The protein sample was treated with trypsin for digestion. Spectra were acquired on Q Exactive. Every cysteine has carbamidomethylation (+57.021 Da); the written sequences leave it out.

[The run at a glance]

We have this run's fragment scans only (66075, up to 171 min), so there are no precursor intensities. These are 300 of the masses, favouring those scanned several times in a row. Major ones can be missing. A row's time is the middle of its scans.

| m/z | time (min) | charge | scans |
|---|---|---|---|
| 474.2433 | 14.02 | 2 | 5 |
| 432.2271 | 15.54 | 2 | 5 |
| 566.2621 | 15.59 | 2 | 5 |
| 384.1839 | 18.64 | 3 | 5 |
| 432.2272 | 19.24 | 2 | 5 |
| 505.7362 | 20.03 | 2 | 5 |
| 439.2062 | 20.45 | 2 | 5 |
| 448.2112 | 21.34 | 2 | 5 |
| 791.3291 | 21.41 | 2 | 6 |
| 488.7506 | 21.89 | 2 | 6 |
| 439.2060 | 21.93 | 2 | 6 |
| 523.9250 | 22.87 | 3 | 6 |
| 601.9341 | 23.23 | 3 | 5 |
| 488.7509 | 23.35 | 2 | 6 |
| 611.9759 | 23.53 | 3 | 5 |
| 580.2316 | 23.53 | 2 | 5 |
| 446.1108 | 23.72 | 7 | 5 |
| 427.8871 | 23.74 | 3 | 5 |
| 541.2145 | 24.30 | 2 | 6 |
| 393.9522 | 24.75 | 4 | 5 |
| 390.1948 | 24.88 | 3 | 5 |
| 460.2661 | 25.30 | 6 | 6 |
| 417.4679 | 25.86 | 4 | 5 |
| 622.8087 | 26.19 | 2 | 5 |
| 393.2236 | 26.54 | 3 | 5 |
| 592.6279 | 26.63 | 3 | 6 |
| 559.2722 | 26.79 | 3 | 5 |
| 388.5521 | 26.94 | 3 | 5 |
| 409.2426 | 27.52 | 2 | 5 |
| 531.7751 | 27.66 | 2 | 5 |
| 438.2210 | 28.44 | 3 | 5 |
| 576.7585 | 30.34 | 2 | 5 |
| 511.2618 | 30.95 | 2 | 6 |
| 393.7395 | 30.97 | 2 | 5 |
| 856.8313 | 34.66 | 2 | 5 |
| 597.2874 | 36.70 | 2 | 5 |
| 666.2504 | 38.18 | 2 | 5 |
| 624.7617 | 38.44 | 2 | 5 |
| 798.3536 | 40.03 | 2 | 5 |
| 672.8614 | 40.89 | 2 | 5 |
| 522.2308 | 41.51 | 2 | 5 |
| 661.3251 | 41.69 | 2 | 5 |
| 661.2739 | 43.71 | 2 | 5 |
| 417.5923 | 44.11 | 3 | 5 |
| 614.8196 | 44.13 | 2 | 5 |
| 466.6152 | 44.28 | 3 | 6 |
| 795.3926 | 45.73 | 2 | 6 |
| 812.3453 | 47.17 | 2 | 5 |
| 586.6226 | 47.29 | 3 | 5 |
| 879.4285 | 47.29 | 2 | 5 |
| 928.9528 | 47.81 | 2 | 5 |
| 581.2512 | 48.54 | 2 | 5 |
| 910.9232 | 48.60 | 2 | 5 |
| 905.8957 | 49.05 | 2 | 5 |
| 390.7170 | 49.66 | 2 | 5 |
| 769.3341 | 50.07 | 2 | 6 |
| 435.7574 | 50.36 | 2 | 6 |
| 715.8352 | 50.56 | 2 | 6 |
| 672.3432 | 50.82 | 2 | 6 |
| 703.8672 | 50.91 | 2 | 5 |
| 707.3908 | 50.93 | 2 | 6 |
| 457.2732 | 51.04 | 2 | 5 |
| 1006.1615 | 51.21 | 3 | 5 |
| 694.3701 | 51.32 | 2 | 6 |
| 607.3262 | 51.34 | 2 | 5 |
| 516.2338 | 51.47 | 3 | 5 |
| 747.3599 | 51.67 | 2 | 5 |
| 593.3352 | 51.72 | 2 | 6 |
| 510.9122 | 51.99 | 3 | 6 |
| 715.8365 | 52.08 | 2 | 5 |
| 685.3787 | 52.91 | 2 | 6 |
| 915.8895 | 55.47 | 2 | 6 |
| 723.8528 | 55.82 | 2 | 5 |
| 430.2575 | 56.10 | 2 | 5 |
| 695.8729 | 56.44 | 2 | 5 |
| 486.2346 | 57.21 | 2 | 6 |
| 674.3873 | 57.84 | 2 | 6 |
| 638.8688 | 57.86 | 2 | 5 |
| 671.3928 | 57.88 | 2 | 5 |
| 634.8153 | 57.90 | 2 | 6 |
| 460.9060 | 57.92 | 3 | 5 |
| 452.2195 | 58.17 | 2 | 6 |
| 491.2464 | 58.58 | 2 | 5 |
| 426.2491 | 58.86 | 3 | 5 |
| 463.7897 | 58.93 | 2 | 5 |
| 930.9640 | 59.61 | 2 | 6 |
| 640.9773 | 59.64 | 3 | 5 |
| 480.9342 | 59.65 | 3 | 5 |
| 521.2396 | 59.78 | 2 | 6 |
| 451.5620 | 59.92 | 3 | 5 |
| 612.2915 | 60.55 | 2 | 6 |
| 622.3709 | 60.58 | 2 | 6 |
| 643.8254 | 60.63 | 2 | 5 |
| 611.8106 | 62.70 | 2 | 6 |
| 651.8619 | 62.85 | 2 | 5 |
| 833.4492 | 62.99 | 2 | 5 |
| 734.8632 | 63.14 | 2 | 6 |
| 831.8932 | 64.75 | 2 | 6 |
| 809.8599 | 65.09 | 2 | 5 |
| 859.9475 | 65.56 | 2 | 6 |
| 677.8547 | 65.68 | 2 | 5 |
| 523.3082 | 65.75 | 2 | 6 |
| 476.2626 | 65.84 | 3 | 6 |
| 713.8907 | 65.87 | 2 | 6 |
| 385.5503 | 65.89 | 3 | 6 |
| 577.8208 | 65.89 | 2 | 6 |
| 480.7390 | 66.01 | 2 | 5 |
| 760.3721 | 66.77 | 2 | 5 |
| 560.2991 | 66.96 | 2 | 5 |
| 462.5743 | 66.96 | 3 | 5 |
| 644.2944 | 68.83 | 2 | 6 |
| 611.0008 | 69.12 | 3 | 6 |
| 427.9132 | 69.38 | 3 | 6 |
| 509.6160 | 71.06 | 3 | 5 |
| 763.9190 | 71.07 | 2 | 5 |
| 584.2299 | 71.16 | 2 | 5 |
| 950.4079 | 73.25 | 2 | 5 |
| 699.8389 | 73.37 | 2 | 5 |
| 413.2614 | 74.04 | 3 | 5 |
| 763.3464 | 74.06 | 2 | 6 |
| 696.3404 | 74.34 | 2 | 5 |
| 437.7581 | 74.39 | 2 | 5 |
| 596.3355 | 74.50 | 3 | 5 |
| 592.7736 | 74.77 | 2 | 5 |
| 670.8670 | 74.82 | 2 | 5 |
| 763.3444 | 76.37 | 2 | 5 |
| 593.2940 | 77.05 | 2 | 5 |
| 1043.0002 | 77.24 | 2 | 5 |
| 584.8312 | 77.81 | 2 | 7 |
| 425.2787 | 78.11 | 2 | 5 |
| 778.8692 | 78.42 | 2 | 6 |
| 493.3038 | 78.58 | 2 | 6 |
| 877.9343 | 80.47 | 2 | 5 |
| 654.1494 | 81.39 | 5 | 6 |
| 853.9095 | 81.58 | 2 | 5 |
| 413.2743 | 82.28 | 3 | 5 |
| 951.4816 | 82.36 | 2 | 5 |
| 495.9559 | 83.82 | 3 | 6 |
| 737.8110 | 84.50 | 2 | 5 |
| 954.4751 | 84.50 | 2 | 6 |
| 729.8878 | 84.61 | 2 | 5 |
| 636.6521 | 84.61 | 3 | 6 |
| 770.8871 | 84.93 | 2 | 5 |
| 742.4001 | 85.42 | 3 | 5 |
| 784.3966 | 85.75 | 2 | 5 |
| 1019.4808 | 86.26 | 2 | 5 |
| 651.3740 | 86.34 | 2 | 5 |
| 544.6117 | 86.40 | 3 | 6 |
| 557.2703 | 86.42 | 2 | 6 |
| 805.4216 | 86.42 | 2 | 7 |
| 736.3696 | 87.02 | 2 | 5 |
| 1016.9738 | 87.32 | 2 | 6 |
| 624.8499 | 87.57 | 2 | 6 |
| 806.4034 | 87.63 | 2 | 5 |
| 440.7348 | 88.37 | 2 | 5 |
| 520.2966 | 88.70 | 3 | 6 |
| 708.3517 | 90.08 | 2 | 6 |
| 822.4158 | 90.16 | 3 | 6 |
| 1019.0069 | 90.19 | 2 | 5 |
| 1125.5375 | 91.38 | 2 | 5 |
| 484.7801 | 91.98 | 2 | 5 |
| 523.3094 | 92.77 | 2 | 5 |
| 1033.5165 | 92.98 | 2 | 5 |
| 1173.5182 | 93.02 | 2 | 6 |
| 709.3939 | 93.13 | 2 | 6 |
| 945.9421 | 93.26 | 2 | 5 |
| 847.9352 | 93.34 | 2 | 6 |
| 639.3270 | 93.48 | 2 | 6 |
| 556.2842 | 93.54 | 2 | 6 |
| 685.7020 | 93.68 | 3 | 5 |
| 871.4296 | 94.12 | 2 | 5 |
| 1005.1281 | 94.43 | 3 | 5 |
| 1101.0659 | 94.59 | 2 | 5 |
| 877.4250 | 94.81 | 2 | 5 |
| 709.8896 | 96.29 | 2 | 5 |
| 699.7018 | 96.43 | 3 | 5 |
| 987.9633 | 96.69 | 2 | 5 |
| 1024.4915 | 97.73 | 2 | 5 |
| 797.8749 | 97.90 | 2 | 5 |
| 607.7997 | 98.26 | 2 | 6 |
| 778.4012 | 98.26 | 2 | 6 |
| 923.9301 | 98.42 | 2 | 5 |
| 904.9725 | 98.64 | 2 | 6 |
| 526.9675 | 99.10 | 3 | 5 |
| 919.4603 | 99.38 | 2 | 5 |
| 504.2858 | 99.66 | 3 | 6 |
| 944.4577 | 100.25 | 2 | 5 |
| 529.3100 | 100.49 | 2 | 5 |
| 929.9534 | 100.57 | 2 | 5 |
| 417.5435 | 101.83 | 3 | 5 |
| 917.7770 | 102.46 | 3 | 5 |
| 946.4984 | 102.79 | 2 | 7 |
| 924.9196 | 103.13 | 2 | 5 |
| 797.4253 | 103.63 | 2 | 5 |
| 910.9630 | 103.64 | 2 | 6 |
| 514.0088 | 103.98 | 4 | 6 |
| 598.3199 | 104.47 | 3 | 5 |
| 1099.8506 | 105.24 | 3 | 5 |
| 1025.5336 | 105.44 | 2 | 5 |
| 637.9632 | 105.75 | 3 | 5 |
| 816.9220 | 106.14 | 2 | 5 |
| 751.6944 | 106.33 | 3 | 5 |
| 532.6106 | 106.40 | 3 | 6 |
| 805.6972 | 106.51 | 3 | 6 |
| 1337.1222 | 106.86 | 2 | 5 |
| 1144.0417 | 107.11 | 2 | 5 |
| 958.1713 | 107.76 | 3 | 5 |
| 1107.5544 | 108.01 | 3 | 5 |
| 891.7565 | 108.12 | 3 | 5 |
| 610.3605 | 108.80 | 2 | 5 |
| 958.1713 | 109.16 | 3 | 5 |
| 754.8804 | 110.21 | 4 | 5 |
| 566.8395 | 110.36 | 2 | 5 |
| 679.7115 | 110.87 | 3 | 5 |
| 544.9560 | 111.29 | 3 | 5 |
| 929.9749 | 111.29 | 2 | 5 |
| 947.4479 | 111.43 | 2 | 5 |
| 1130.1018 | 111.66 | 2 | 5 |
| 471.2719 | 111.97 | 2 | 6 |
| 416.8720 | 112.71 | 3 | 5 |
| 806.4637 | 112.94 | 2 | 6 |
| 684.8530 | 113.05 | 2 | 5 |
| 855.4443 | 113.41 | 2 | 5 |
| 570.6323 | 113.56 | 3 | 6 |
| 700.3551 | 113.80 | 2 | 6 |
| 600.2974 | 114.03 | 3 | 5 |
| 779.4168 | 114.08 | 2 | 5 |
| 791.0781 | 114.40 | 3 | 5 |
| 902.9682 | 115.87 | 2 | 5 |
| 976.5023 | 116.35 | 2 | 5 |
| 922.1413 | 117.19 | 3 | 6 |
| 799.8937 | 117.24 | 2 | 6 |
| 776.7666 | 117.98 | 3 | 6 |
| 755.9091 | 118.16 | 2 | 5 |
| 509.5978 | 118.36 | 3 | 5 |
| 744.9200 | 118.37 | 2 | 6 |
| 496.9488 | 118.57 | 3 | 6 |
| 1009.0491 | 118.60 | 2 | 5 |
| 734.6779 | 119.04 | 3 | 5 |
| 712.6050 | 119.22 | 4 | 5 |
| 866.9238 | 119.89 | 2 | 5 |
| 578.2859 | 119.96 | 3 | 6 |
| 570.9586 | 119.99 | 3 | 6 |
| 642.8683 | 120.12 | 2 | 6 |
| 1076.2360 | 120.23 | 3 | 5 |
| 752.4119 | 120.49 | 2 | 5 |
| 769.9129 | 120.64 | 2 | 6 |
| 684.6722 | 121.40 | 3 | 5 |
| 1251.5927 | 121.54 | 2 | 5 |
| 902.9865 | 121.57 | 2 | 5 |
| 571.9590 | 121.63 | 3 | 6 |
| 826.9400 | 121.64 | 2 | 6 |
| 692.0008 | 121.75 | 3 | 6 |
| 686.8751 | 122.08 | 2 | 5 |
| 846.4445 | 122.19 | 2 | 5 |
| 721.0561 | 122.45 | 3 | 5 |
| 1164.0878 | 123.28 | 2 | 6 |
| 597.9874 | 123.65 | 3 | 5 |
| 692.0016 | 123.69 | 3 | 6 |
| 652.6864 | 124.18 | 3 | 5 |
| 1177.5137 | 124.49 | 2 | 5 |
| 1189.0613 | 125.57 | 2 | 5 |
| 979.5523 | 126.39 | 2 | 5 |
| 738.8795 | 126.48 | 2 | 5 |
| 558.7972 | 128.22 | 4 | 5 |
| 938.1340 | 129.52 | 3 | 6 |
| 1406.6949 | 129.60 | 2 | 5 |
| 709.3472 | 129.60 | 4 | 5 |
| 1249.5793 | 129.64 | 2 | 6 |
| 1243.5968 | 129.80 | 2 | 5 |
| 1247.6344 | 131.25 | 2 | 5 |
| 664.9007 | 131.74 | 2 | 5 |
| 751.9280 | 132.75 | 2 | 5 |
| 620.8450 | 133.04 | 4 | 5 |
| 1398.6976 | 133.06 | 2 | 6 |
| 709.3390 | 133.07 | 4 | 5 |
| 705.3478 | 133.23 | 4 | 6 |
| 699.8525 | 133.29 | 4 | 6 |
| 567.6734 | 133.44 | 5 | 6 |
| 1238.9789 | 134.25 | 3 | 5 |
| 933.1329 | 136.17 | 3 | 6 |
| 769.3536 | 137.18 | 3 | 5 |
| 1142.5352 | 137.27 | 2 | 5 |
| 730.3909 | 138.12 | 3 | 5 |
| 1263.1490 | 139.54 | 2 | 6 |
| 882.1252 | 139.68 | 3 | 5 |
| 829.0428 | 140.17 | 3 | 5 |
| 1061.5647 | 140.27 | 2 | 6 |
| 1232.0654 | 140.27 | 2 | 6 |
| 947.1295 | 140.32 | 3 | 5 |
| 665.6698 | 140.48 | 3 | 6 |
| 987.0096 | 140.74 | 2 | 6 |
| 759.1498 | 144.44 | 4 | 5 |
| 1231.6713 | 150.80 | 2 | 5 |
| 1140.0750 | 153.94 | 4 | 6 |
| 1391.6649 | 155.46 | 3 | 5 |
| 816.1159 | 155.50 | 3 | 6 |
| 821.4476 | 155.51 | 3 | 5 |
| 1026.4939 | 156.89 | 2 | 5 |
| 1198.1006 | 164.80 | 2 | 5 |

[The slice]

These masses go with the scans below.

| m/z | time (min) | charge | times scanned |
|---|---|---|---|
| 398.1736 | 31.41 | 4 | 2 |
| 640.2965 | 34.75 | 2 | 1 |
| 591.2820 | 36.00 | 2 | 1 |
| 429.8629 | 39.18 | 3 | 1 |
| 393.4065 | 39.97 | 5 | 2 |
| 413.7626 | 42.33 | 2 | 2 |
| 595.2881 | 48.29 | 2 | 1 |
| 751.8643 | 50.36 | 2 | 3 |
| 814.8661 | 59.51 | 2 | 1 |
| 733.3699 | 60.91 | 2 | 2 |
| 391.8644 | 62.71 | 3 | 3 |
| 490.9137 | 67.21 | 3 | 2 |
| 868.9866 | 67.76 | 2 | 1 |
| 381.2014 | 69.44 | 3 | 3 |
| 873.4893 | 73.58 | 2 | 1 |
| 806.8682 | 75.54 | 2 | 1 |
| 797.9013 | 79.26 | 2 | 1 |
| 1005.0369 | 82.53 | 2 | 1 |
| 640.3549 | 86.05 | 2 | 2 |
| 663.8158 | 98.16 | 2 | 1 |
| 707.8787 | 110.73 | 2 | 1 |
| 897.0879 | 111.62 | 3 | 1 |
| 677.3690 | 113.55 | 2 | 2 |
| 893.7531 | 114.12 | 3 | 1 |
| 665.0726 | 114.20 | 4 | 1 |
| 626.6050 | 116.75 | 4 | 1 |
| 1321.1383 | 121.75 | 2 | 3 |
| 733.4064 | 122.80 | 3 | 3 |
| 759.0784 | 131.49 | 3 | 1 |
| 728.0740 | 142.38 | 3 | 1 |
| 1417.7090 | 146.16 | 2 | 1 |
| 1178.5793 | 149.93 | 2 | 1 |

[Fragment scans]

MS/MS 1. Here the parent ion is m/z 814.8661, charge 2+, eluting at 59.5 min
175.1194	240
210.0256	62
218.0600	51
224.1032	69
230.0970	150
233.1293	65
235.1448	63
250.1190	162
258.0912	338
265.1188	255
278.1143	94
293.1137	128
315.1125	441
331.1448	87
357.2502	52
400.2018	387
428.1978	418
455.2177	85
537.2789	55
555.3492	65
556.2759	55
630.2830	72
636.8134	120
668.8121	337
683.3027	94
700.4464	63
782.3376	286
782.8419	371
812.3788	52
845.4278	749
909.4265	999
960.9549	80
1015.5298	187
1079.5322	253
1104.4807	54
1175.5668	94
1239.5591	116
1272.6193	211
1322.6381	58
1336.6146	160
Annotated peaks: 909.43 y7 | 845.43 y7-CH4SO | 315.11 int PCG | 428.20 int PCGL | 668.81 y11²⁺ | 265.12 a2 | 1079.53 y9 | 175.12 y1 | 1272.62 y11-CH4SO | 1015.53 y9-CH4SO | 1336.61 y11 | 293.11 b2 | 636.81 y11-CH4SO²⁺ | 1239.56 y10 | 1175.57 y10-CH4SO | 331.14 int CGL | 455.22 y7²⁺ | 537.28 y4 | 812.38 y6
Top hit: YEPCGLPQM[Oxidation]YAQR
Estimated confidence: 99%
Lower-ranked matches: none

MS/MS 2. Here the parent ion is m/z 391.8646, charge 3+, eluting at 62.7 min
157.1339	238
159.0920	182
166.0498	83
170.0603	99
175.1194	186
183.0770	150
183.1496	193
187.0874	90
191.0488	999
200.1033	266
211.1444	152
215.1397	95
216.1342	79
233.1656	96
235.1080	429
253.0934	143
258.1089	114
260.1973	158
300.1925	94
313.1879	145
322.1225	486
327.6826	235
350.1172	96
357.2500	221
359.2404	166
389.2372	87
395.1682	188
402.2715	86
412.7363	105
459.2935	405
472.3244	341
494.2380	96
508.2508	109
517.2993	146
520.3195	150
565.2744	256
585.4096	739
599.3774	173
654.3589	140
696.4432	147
Annotated peaks: 322.12 a2 | 327.68 y6²⁺ | 159.09 imm(W) | 260.20 y2 | 517.30 y5 | 654.36 y6 | 412.74 y8²⁺ | 350.12 b2 | 402.27 y4
Top hit: M[Oxidation]W[Oxidation]GLHDAAIK
Estimated confidence: 75%
Lower-ranked matches: another sequence or form - 25%

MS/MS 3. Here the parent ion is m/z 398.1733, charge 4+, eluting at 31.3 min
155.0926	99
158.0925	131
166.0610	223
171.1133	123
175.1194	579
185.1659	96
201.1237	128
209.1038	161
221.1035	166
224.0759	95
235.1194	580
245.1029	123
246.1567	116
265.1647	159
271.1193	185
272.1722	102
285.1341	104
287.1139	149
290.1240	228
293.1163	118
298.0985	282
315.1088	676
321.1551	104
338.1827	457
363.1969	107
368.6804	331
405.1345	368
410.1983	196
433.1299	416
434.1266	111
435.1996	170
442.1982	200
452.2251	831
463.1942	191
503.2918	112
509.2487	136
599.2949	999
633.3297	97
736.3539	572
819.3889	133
Annotated peaks: 599.29 y4 | 452.23 y3 | 235.12 int PH | 175.12 y1 | 736.35 y5 | 338.18 y2 | 368.68 y5²⁺ | 298.10 int HC | 442.20 y6²⁺ | 410.20 y6-CH4SO²⁺ | 435.20 y3-NH3 | 819.39 y6-CH4SO | 158.09 y1-NH3 | 285.13 int HF | 321.16 y2-NH3
Top hit: NPHCPTM[Oxidation]HFNYR
Estimated confidence: 99%
Lower-ranked matches: none

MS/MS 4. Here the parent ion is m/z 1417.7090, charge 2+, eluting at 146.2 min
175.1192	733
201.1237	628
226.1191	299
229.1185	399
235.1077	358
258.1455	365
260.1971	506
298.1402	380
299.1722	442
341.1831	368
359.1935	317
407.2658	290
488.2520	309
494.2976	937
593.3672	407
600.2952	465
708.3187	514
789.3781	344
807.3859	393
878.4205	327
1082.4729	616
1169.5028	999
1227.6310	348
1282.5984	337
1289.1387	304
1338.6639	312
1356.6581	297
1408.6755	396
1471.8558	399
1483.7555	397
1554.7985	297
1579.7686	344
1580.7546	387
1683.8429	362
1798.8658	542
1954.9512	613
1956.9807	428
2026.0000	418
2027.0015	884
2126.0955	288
Annotated peaks: 494.30 y4 | 2027.00 y18 isotope | 201.12 int VT | 1954.95 y17 | 1798.87 y15 | 708.32 b7 | 260.20 y2 | 2026.00 y18 | 593.37 y5 | 229.12 int EV | 1483.76 y12 | 807.39 b8 | 341.18 b4-H2O | 258.15 b3 | 1683.84 y14 | 235.11 int FS | 789.38 b8-H2O | 878.42 b9 | 359.19 b4 | 1338.66 y11-NH3 | 488.25 b5-H2O | 1554.80 y13 | 407.27 y3
Top hit: TGVTFSDVAGVDEAKEEFEEVVSFLK with an M+2 precursor
Estimated confidence: 99%
Lower-ranked matches: none

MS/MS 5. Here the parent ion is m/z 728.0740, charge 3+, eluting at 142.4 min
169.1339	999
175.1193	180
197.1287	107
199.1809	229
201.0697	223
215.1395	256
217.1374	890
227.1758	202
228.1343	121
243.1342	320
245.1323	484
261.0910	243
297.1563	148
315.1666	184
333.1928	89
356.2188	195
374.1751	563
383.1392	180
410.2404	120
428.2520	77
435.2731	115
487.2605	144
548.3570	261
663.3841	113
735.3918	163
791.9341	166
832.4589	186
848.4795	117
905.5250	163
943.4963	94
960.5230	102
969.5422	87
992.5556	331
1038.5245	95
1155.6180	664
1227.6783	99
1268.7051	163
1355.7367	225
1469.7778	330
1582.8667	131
Annotated peaks: -
Top hit: unknown

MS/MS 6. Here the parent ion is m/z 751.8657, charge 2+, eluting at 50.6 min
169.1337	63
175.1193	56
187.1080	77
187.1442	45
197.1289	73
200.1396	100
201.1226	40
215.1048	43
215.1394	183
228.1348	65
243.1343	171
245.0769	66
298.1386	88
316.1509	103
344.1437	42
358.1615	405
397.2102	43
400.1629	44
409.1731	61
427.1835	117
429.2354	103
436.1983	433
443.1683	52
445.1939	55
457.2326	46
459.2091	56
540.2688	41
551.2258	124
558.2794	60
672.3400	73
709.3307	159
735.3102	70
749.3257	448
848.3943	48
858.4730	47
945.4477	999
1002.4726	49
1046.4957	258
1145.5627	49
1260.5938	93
Annotated peaks: 945.45 y8 | 749.33 y6 | 436.20 y3 | 358.16 b3 | 1046.50 y9 | 215.14 a2 | 243.13 b2 | 551.23 y4 | 316.15 int DVT | 429.24 a4 | 1260.59 y11 | 298.14 int DVT-H2O | 187.11 int DV-CO | 197.13 int PV | 245.08 int ED | 169.13 int PV-CO | 558.28 b5 | 175.12 y1 | 445.19 int EDVT | 1145.56 y10 | 848.39 y7 | 457.23 b4 | 215.10 int DV | 344.14 int EDV | 540.27 b5-H2O | 201.12 int VT
Top hit: IEDVTPVPTDCTR
Estimated confidence: 99%
Lower-ranked matches: none

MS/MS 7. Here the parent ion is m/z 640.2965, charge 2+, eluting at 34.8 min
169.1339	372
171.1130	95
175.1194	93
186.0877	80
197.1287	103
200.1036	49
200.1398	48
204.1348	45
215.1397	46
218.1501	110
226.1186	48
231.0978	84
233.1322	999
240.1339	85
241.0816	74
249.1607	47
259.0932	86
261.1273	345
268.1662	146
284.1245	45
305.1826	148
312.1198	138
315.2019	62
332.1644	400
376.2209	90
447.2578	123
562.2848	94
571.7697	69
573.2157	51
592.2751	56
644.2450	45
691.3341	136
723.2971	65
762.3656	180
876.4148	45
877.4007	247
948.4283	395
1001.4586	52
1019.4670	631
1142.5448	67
Annotated peaks: 233.13 a2 | 1019.47 y11 | 332.16 b3 | 948.43 y10 | 261.13 b2 | 877.40 y9 | 762.37 y8 | 305.18 y3 | 268.17 b3-CH4SO | 691.33 y7 | 447.26 y5 | 218.15 y2 | 197.13 b2-CH4SO | 562.28 y6 | 376.22 y4 | 1001.46 y11-H2O | 200.14 y2-H2O
Top hit: M[Oxidation]IAADAEDAASAK
Estimated confidence: 99%
Lower-ranked matches: none

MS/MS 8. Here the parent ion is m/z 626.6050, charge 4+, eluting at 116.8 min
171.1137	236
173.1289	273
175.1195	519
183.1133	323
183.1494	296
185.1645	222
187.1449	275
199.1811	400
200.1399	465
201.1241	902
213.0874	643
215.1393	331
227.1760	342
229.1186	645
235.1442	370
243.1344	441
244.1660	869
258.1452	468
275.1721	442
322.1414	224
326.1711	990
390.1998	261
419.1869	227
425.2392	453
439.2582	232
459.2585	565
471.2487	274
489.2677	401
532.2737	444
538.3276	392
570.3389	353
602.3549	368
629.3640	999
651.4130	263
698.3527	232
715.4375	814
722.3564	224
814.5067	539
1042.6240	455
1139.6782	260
Annotated peaks: -
Top hit: no reliable match

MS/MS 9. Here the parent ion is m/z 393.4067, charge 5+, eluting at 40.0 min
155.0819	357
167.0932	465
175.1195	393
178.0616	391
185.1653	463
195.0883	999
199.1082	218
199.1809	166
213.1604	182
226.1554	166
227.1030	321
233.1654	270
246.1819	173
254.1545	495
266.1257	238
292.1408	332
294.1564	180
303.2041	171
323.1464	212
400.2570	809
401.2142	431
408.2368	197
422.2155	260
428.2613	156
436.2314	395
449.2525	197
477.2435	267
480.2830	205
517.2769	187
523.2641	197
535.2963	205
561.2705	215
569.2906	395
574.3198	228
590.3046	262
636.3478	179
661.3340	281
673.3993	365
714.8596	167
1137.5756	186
Annotated peaks: 400.26 y4 | 569.29 y10²⁺ | 292.14 int PGH | 661.33 y6 | 477.24 int HPEL | 422.22 b5 | 266.13 int GHA | 323.15 int GHAG | 535.30 b6 | 1137.58 y10 | 294.16 b3 | 246.18 y2 | 303.20 y3 | 714.86 y13²⁺
Top hit: VGHAGLPGHPELHCTPGVK
Estimated confidence: 90%
Lower-ranked matches: none

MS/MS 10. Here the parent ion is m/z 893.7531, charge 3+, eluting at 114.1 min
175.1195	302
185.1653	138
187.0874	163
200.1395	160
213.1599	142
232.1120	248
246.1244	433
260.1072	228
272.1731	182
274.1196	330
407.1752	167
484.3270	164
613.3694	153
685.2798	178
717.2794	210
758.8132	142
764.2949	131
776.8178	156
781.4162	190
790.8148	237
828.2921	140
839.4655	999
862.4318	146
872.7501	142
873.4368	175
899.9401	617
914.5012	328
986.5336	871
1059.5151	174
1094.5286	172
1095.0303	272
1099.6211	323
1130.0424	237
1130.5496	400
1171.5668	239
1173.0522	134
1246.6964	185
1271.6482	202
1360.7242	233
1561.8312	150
Annotated peaks: 839.47 y7 | 986.53 y8 | 246.12 a2 | 1130.55 y19²⁺ isotope | 274.12 b2 | 1099.62 y9 | 175.12 y1 | 1095.03 y18²⁺ isotope | 1130.04 y19²⁺ | 790.81 b13²⁺ | 1360.72 y11 | 717.28 b12²⁺ | 1246.70 y10 | 272.17 y2 | 1094.53 y18²⁺ | 484.33 y4 | 613.37 y5 | 213.16 int VL | 828.29 b7 | 185.17 int VL-CO | 764.29 b7-CH4SO
Top hit: SWM[Oxidation]AAQDQPHENFIFPEEVLPR with a sodium ion in place of a proton (+21.982 Da) (unlocalised)
Estimated confidence: 90%
Lower-ranked matches: none

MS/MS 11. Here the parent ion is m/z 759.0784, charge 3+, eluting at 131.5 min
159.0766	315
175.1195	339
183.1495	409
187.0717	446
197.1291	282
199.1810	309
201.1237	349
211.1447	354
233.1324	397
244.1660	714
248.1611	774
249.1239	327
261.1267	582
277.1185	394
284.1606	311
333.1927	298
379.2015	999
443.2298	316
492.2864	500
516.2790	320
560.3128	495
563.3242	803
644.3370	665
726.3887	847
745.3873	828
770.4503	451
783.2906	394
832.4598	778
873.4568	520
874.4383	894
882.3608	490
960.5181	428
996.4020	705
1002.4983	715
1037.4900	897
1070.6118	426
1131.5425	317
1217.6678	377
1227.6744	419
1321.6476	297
Annotated peaks: 1037.49 y11 | 874.44 y10 | 745.39 y9 | 244.17 y2 | 644.34 y8 | 261.13 b2 | 560.31 b5 | 770.45 b7 | 233.13 a2 | 516.28 y6 | 443.23 b4-H2O | 284.16 b3-CH4SO | 1321.65 y15 | 197.13 b2-CH4SO
Top hit: M[Oxidation]LSIVPLLAGGGLYETGAGGSAPK
Estimated confidence: 90%
Lower-ranked matches: none

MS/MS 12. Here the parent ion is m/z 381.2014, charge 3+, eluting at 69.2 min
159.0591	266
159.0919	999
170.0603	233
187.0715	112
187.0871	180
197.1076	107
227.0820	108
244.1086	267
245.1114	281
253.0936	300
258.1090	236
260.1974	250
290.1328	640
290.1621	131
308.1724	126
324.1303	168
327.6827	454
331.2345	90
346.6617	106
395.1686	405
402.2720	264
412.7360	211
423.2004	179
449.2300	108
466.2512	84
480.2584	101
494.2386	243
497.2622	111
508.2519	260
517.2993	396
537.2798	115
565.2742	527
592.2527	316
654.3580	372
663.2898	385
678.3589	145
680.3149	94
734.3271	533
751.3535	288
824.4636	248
Annotated peaks: 159.09 imm(W) | 290.13 a2 | 327.68 y6²⁺ | 395.17 int HDAA | 517.30 y5 | 654.36 y6 | 402.27 y4 | 260.20 y2 | 824.46 y8 | 258.11 int DAA | 412.74 y8²⁺ | 423.20 int GLHD | 324.13 int HDA | 308.17 int GLH | 497.26 y9-NH3²⁺ | 331.23 y3
Top hit: MWGLHDAAIK
Estimated confidence: 99%
Lower-ranked matches: none

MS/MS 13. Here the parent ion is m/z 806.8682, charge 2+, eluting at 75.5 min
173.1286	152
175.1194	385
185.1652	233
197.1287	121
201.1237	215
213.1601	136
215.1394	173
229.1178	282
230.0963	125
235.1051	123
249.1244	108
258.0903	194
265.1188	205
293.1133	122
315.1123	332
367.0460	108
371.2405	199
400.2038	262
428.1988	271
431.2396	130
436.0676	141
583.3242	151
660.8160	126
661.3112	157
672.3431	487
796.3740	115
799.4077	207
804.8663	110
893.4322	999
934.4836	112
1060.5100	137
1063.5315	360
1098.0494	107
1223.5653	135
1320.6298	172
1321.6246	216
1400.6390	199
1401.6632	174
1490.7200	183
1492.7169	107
Against scan 1, this peptide measures about 16.00 Da lighter. Shared peaks include scan 1's b2 and y1. Moved by the same mass: scan 1's y6 to 796.37, y7 to 893.43, y9 to 1063.53, y10 to 1223.57, y11 to 1320.63.
Annotated peaks: 893.43 y7 | 175.12 y1 | 1063.53 y9 | 315.11 int PCG | 428.20 int PCGL | 1321.62 y11 isotope | 265.12 a2 | 1320.63 y11 | 1223.57 y10 | 660.82 y11²⁺ | 293.11 b2 | 796.37 y6
Top hit: YEPCGLPQMYAQR
Estimated confidence: 99%
Lower-ranked matches: none

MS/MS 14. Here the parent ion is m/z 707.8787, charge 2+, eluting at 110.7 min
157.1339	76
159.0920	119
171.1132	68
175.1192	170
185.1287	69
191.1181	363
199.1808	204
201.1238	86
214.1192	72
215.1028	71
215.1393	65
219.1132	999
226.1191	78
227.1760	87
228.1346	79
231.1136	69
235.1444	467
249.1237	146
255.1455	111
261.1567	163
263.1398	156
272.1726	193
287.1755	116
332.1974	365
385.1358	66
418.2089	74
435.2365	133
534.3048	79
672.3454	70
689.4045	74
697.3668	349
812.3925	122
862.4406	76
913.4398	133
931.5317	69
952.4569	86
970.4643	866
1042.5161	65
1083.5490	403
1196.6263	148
Annotated peaks: 219.11 b2 | 970.46 y8 | 235.14 int YV-CO | 1083.55 y9 | 332.20 b3 | 191.12 a2 | 697.37 y5 | 199.18 int LL-CO | 272.17 y2 | 175.12 y1 | 263.14 int YV | 1196.63 y10 | 435.24 y3 | 913.44 y7 | 812.39 y6 | 255.15 y2-NH3 | 227.18 int LL | 952.46 y8-H2O | 534.30 y4 | 157.13 int AL-CO | 418.21 y3-NH3 | 185.13 int AL | 171.11 int LG
Top hit: FALLGTDYVYPR
Estimated confidence: 99%
Lower-ranked matches: none

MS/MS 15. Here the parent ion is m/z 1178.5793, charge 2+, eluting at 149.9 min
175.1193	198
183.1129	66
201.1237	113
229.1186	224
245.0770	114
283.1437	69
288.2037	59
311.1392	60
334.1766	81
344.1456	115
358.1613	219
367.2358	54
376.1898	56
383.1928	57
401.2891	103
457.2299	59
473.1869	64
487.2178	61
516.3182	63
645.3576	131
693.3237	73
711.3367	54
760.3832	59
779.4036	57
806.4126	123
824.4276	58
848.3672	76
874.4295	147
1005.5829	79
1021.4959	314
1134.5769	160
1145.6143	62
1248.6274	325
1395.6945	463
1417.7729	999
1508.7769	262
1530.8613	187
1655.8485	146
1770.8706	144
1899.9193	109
Annotated peaks: 1395.69 y11 | 1248.63 y10 | 1021.50 y8 | 1508.78 y12 | 229.12 b2 | 358.16 b3 | 175.12 y1 | 1134.58 y9 | 874.43 y7 | 1655.85 y13 | 1770.87 y14 | 645.36 y5 | 344.15 int DEV | 245.08 int DE | 201.12 a2 | 1899.92 y15 | 401.29 y3 | 848.37 b7 | 473.19 int DEVE | 516.32 y4 | 457.23 b4 | 760.38 y6 | 288.20 y2 | 376.19 int DFL
Top hit: LDEVEDFLFNLFNDEDIIR
Estimated confidence: 99%
Lower-ranked matches: none

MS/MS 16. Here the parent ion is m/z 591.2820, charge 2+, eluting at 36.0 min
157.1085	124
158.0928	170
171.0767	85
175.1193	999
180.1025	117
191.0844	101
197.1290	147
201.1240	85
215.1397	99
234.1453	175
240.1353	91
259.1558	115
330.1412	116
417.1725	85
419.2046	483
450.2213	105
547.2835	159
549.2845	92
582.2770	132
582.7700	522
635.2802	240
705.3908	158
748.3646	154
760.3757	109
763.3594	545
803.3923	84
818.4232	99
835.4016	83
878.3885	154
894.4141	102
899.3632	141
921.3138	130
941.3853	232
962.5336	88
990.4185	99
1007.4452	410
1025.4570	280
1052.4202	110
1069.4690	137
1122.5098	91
Annotated peaks: -
Top hit: not identified

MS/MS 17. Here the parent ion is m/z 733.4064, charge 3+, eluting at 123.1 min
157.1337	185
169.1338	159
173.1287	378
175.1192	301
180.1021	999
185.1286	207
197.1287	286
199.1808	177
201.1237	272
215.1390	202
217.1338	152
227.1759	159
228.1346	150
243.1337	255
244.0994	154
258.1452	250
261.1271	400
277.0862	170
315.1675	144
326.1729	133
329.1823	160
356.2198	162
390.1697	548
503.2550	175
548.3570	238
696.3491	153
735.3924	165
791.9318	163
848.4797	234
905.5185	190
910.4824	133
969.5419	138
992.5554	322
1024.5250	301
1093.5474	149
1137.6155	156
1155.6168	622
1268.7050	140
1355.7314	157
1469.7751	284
Annotated peaks: -
Top hit: no confident match

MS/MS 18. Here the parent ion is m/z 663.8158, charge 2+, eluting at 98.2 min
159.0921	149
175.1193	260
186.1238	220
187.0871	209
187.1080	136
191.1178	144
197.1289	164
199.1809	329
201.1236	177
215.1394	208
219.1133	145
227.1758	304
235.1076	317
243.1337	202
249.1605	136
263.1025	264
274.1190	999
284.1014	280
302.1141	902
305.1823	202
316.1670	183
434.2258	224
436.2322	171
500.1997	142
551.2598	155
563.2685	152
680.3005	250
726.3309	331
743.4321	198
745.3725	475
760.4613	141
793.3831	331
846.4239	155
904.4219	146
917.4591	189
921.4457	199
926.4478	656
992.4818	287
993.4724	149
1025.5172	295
Annotated peaks: 274.12 a2 | 302.11 b2 | 926.45 y8 | 726.33 y6 | 1025.52 y9 | 284.10 b2-H2O | 434.23 y4 | 305.18 y3 | 201.12 y2-NH3 | 563.27 y5 | 159.09 imm(W) | 187.11 int VS
Top hit: DWVSIYEESAK
Estimated confidence: 99%
Lower-ranked matches: none

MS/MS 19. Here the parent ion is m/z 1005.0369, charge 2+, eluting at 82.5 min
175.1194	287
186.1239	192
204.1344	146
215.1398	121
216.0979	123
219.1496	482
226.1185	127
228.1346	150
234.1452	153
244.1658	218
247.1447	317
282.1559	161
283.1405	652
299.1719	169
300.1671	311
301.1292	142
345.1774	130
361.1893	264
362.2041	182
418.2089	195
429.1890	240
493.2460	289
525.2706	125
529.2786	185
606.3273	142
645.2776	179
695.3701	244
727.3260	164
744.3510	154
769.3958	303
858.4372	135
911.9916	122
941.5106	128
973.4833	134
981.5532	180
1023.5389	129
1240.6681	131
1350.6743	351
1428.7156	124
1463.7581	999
Annotated peaks: 1463.76 y13 | 283.14 int PQG | 219.15 a2 | 247.14 b2 | 300.17 int NGK | 769.40 y6 | 493.25 y4 | 361.19 b3 | 418.21 b4 | 186.12 int GK | 529.28 b5-NH3 | 362.20 y3 | 299.17 int QGI | 234.15 y2 | 606.33 y5 | 1240.67 b12 | 345.18 y3-NH3 | 941.51 b9 | 226.12 int PQ | 525.27 int PQGIE | 216.10 int QS
Top hit: FVNGKPQGIEAVYIMQSK
Estimated confidence: 99%
Lower-ranked matches: none

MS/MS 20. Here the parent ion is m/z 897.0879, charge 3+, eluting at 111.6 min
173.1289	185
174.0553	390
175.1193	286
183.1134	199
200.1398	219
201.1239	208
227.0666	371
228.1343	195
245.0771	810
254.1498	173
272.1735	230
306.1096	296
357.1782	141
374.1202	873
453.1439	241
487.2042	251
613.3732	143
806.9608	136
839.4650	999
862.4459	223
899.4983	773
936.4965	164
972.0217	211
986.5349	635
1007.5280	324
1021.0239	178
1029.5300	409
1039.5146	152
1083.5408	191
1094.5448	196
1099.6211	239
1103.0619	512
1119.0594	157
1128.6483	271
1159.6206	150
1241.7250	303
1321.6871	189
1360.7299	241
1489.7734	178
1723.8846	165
Relative to scan 10, this peptide measures about 10.00 Da heavier. Shared peaks include that scan's y1, y2, y5, y7, y8, y9 and y11.
Annotated peaks: 839.47 y7 | 986.53 y8 | 306.11 b2 | 175.12 y1 | 1360.73 y11 | 453.14 b3 | 1099.62 y9 | 272.17 y2 | 862.45 y14²⁺ | 1083.54 y18²⁺ | 1489.77 y12 | 1723.88 y14 | 1119.06 y19²⁺ | 1039.51 y17-NH3²⁺ | 613.37 y5
Top hit: SW[Dioxidation]M[Oxidation]AAQDQPHENFIFPEEVLPR
Estimated confidence: 90%
Lower-ranked matches: none

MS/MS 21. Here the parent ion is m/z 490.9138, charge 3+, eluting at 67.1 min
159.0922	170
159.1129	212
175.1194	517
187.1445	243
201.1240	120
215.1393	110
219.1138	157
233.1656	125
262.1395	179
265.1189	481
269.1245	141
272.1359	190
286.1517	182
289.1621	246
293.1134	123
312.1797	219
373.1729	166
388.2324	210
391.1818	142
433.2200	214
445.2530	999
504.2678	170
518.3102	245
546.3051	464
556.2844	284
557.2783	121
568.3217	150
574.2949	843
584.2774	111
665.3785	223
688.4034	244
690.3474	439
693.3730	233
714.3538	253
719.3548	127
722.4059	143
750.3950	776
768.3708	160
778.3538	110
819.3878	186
Annotated peaks: 445.25 y4 | 574.29 y5 | 750.40 b6 | 175.12 y1 | 546.31 b4 | 556.28 y5-H2O | 714.35 y7-CH4SO | 289.16 y2 | 518.31 a4 | 693.37 b5 | 665.38 a5 | 433.22 b3 | 388.23 y3 | 272.14 y2-NH3 | 286.15 b2 | 269.12 b2-NH3 | 778.35 y7
Top hit: ERFLFGM[Oxidation]EGVNR
Estimated confidence: 99%
Lower-ranked matches: none

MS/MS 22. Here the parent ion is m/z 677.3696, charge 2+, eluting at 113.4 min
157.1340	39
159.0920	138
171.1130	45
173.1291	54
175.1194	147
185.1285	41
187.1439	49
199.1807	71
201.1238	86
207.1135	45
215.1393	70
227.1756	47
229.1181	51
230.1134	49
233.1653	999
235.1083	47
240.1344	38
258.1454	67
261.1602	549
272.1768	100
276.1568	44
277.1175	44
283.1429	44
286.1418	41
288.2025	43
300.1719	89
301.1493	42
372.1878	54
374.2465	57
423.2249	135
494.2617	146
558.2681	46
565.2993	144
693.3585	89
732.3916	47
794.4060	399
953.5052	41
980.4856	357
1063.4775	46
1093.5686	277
Annotated peaks: -
Top hit: none found

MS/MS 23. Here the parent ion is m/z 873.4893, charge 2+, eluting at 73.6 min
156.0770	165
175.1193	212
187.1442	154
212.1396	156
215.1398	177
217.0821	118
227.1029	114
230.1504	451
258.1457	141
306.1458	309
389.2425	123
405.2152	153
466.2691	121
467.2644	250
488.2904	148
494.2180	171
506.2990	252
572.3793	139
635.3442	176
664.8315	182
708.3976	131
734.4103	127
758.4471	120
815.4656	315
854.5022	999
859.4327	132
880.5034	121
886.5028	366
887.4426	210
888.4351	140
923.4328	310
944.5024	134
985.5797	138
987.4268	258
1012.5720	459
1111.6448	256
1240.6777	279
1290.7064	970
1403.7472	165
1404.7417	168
Annotated peaks: 854.50 y8 | 1012.57 y10 | 1240.68 y12 | 1111.64 y11 | 506.30 b4 | 215.14 b2 | 635.34 b5 | 1404.74 y13 isotope | 1403.75 y13 | 187.14 a2 | 488.29 b4-H2O | 258.15 y2-H2O | 734.41 b6 | 389.24 y3 | 466.27 int PP[Oxidation]ALA
Top hit: LTKYEVGTPP[Oxidation]ALALEK
Estimated confidence: 20%
Lower-ranked matches: LTKYEVGTP[Oxidation]PALALEK - 20%; another sequence or form - 60%
The doubt is over which residue is modified.

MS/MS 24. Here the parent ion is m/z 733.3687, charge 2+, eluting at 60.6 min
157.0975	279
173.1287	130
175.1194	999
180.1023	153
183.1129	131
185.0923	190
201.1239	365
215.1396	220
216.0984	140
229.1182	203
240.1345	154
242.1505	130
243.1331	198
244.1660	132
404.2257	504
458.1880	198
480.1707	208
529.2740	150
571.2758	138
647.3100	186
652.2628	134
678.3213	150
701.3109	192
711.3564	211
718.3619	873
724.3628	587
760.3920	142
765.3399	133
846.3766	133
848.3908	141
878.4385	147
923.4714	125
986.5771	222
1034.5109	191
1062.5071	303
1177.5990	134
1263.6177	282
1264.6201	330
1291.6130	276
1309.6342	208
Annotated peaks: 175.12 y1 | 724.36 prec-H2O²⁺ | 404.23 y3 | 1264.62 y12-NH3 | 1062.51 b11 | 1263.62 y12-H2O | 157.10 a2 | 1291.61 b13 | 480.17 b5 | 1034.51 a11 | 185.09 b2 | 647.31 y6 | 760.39 y7
Top hit: SPSGEIILGGETQR and a sodium ion in place of a proton (+21.982 Da), position not fixed by the fragments
Estimated confidence: 40%
Lower-ranked matches: another sequence or form - 60%

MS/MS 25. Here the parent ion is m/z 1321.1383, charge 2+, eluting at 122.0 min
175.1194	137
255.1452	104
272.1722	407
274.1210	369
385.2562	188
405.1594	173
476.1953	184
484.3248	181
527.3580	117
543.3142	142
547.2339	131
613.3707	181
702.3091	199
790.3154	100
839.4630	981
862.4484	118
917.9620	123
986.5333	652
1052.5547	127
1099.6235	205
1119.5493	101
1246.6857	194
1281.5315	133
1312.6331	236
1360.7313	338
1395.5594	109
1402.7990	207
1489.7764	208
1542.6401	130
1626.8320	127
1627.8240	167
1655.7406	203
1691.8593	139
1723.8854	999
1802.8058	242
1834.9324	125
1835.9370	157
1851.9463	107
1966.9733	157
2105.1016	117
Compared with scan 10, this peptide measures about 37.98 Da lighter. Shared peaks include scan 10's y2, y4, y5, y7, y8, y9, y10 and y11. Shifted by that mass: that scan's b7 to 790.32.
Annotated peaks: 1723.89 y14 | 839.46 y7 | 986.53 y8 | 272.17 y2 | 274.12 b2 | 1360.73 y11 | 1802.81 b15 | 1312.63 prec-NH3²⁺ | 1489.78 y12 | 1099.62 y9 | 1655.74 b14 | 1246.69 y10 | 385.26 y3 | 476.20 b4 | 613.37 y5 | 484.32 y4 | 405.16 b3 | 1627.82 y13 isotope | 1835.94 y15-NH3 isotope | 1966.97 y16 | 175.12 y1 | 1281.53 b11 | 547.23 b5 | 1542.64 b13 | 1626.83 y13 | 1834.93 y15-NH3 | 917.96 y15-NH3²⁺ | 862.45 y14²⁺ | 1851.95 y15 | 255.15 y2-NH3 | 790.32 b7
Top hit: SWMAAQDQPHENFIFPEEVLPR
Estimated confidence: 99%
Lower-ranked matches: none

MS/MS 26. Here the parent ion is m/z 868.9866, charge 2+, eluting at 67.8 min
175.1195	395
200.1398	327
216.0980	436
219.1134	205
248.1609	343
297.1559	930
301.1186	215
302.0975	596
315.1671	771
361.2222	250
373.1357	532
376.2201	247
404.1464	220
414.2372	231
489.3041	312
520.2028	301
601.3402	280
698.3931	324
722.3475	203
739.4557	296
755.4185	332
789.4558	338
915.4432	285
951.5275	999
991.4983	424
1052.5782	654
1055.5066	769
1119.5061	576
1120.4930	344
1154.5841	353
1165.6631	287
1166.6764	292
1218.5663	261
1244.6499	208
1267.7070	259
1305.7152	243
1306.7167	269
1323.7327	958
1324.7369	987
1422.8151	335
Annotated peaks: 951.53 y8 | 1324.74 y12 isotope | 1323.73 y12 | 297.16 b3-H2O | 315.17 b3 | 1052.58 y9 | 216.10 int SQ | 248.16 y2 | 1422.82 y13 | 489.30 y4 | 739.46 y6 | 1166.68 y10 isotope | 1165.66 y10 | 1306.72 y12-NH3 | 376.22 y3 | 1305.72 y12-H2O | 414.24 b4
Top hit: VSQVGTLTPDHIIQTK
Estimated confidence: 99%
Lower-ranked matches: none

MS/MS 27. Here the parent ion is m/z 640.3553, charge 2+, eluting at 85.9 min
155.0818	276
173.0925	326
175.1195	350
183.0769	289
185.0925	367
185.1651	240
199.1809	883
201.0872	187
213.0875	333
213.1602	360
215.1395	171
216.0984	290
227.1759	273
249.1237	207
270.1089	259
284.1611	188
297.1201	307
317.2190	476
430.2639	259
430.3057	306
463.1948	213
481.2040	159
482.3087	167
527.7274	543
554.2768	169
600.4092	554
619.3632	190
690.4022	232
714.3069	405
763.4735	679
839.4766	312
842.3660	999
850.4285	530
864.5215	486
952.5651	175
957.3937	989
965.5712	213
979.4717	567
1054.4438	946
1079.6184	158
Annotated peaks: 763.47 y7 | 600.41 y6 | 864.52 y8 | 317.22 y3 | 173.09 a2 | 297.12 b3-H2O | 430.31 y4 | 183.08 b2-H2O | 965.57 y9 | 201.09 b2 | 1079.62 y10
Top hit: EANTTYGILGIK
Estimated confidence: 99%
Lower-ranked matches: none

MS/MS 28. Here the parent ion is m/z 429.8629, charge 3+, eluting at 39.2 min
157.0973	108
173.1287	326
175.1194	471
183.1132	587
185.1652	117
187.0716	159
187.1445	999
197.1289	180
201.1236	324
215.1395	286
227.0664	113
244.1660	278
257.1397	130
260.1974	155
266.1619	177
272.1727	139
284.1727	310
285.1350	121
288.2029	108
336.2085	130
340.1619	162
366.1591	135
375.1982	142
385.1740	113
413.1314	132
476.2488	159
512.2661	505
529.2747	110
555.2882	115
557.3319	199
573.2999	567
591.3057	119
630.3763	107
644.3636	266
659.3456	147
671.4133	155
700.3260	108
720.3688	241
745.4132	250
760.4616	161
Annotated peaks: 187.14 a2 | 512.27 y4 | 284.17 y2 | 215.14 b2 | 197.13 b2-H2O | 266.16 y2-H2O | 366.16 int PMH | 700.33 y6
Top hit: TIEDEGMPMHK
Estimated confidence: 90%
Lower-ranked matches: none

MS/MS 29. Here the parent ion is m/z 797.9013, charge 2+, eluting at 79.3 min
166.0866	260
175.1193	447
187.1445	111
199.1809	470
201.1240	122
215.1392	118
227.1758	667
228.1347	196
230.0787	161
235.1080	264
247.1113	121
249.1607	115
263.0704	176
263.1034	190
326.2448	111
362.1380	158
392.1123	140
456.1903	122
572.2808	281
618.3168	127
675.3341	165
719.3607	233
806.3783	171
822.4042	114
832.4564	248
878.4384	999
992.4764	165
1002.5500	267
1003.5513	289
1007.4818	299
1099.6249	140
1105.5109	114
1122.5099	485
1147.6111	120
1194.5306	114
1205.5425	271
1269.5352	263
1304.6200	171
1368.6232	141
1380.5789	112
Annotated peaks: 878.44 y7 | 227.18 b2 | 1122.51 y9 | 199.18 a2 | 175.12 y1 | 1007.48 y8 | 1205.54 y10-CH4SO | 1269.54 y10 | 263.07 int M[Oxidation]D | 1304.62 y11-CH4SO | 362.14 int VM[Oxidation]D | 1368.62 y11 | 392.11 int M[Oxidation]DE | 247.11 int VM[Oxidation] | 326.24 b3
Top hit: ILVM[Oxidation]DEPTNYLDR
Estimated confidence: 99%
Lower-ranked matches: none

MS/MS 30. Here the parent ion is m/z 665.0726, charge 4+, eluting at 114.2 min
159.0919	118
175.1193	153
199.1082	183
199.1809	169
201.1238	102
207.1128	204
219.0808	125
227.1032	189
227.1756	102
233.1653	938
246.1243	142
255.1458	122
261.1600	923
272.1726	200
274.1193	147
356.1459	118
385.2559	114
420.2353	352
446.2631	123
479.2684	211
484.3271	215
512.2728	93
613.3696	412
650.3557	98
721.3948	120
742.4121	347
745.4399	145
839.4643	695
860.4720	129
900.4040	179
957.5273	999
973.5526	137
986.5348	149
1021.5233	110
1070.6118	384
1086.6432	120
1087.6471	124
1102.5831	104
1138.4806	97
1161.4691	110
Against scan 25, this peptide measures about 16.00 Da heavier. The peaks in common include scan 25's b2, y1, y2, y3, y4, y5, y7 and y8.
Annotated peaks: 839.46 y7 | 613.37 y5 | 420.24 y7²⁺ | 742.41 y6 | 484.33 y4 | 272.17 y2 | 175.12 y1 | 986.53 y8 | 274.12 b2 | 246.12 a2 | 255.15 y2-NH3 | 159.09 imm(W) | 356.15 int PEE | 385.26 y3
Top hit: SWM[Oxidation]AAQDQPHENFIFPEEVLPR
Estimated confidence: 90%
Lower-ranked matches: none

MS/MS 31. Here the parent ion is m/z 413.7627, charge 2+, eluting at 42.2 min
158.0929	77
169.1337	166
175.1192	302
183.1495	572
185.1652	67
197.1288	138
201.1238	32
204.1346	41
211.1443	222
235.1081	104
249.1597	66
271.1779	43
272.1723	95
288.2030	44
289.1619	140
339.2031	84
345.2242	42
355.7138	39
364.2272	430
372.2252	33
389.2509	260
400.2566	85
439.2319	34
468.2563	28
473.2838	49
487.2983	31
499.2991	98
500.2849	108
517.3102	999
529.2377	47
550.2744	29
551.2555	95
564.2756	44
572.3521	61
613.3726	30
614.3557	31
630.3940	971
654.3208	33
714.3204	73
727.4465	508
Annotated peaks: 517.31 y4 | 630.39 y5 | 183.15 int PL-CO | 727.45 y6 | 364.23 y6²⁺ | 175.12 y1 | 389.25 y3 | 211.14 int PL | 169.13 a2 | 197.13 b2 | 500.28 y4-NH3 | 499.30 y4-H2O | 339.20 int PLQ | 158.09 y1-NH3 | 288.20 y2 | 271.18 y2-NH3 | 355.71 y6-NH3²⁺ | 372.23 y3-NH3 | 613.37 y5-NH3
Top hit: VPLQTLR
Estimated confidence: 95%
Lower-ranked matches: none

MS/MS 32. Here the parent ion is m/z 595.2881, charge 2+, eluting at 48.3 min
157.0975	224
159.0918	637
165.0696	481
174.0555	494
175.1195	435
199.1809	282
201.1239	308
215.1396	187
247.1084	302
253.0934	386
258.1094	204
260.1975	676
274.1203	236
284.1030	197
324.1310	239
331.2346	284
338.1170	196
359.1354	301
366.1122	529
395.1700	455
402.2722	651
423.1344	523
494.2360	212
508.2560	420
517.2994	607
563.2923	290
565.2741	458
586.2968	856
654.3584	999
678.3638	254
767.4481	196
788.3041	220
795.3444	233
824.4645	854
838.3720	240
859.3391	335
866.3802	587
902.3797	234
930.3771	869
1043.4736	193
Relative to scan 12, this peptide measures about 47.98 Da heavier. The peaks in common include that scan's y2, y3, y4, y5, y6 and y8.
Annotated peaks: 654.36 y6 | 930.38 b8 | 824.46 y8 | 260.20 y2 | 402.27 y4 | 159.09 imm(W) | 517.30 y5 | 866.38 b8-CH4SO | 366.11 b2 | 423.13 b3 | 395.17 int HDAA | 253.09 int HD | 859.34 b7 | 359.14 b3-CH4SO | 563.29 prec-CH4SO²⁺ | 331.23 y3 | 324.13 int HDA | 902.38 a8 | 795.34 b7-CH4SO | 788.30 b6 | 258.11 int DAA | 338.12 a2 | 767.45 y7 | 1043.47 b9
Top hit: M[Oxidation]W[Dioxidation]GLHDAAIK
Estimated confidence: 90%
Lower-ranked matches: none

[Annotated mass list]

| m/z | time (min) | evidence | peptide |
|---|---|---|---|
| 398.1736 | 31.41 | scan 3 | NPHCPTM[Oxidation]HFNYR |
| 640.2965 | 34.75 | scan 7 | M[Oxidation]IAADAEDAASAK |
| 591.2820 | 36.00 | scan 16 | unknown |
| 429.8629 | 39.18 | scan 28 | TIEDEGMPMHK |
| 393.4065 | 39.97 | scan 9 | VGHAGLPGHPELHCTPGVK |
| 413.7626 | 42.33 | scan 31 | VPLQTLR |
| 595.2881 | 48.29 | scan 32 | M[Oxidation]W[Dioxidation]GLHDAAIK |
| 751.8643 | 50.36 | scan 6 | IEDVTPVPTDCTR |
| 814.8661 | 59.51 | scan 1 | YEPCGLPQM[Oxidation]YAQR |
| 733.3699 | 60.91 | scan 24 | SPSGEIILGGETQR + a sodium ion in place of a proton (+21.982 Da) (site open) (only a guess) |
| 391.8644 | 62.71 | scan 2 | M[Oxidation]W[Oxidation]GLHDAAIK (uncertain) |
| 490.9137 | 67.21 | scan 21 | ERFLFGM[Oxidation]EGVNR |
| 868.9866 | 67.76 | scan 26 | VSQVGTLTPDHIIQTK |
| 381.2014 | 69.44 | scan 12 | MWGLHDAAIK |
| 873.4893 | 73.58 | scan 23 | LTKYEVGTPP[Oxidation]ALALEK (only a guess) |
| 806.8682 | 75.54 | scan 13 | YEPCGLPQMYAQR |
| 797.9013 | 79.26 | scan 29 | ILVM[Oxidation]DEPTNYLDR |
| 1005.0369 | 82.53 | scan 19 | FVNGKPQGIEAVYIMQSK |
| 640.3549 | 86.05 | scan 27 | EANTTYGILGIK |
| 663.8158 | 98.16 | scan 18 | DWVSIYEESAK |
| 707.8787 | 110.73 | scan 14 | FALLGTDYVYPR |
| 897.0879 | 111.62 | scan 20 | SW[Dioxidation]M[Oxidation]AAQDQPHENFIFPEEVLPR |
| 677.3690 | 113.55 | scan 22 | unknown |
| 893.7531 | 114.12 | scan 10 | SWM[Oxidation]AAQDQPHENFIFPEEVLPR with a sodium ion in place of a proton (+21.982 Da) (unlocalised) |
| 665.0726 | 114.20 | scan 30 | SWM[Oxidation]AAQDQPHENFIFPEEVLPR |
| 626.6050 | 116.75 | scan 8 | unknown |
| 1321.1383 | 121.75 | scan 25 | SWMAAQDQPHENFIFPEEVLPR |
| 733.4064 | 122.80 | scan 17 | unknown |
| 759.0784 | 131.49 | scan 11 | M[Oxidation]LSIVPLLAGGGLYETGAGGSAPK |
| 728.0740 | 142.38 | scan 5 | unknown |
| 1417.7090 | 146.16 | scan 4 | TGVTFSDVAGVDEAKEEFEEVVSFLK with an M+2 precursor |
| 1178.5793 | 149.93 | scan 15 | LDEVEDFLFNLFNDEDIIR |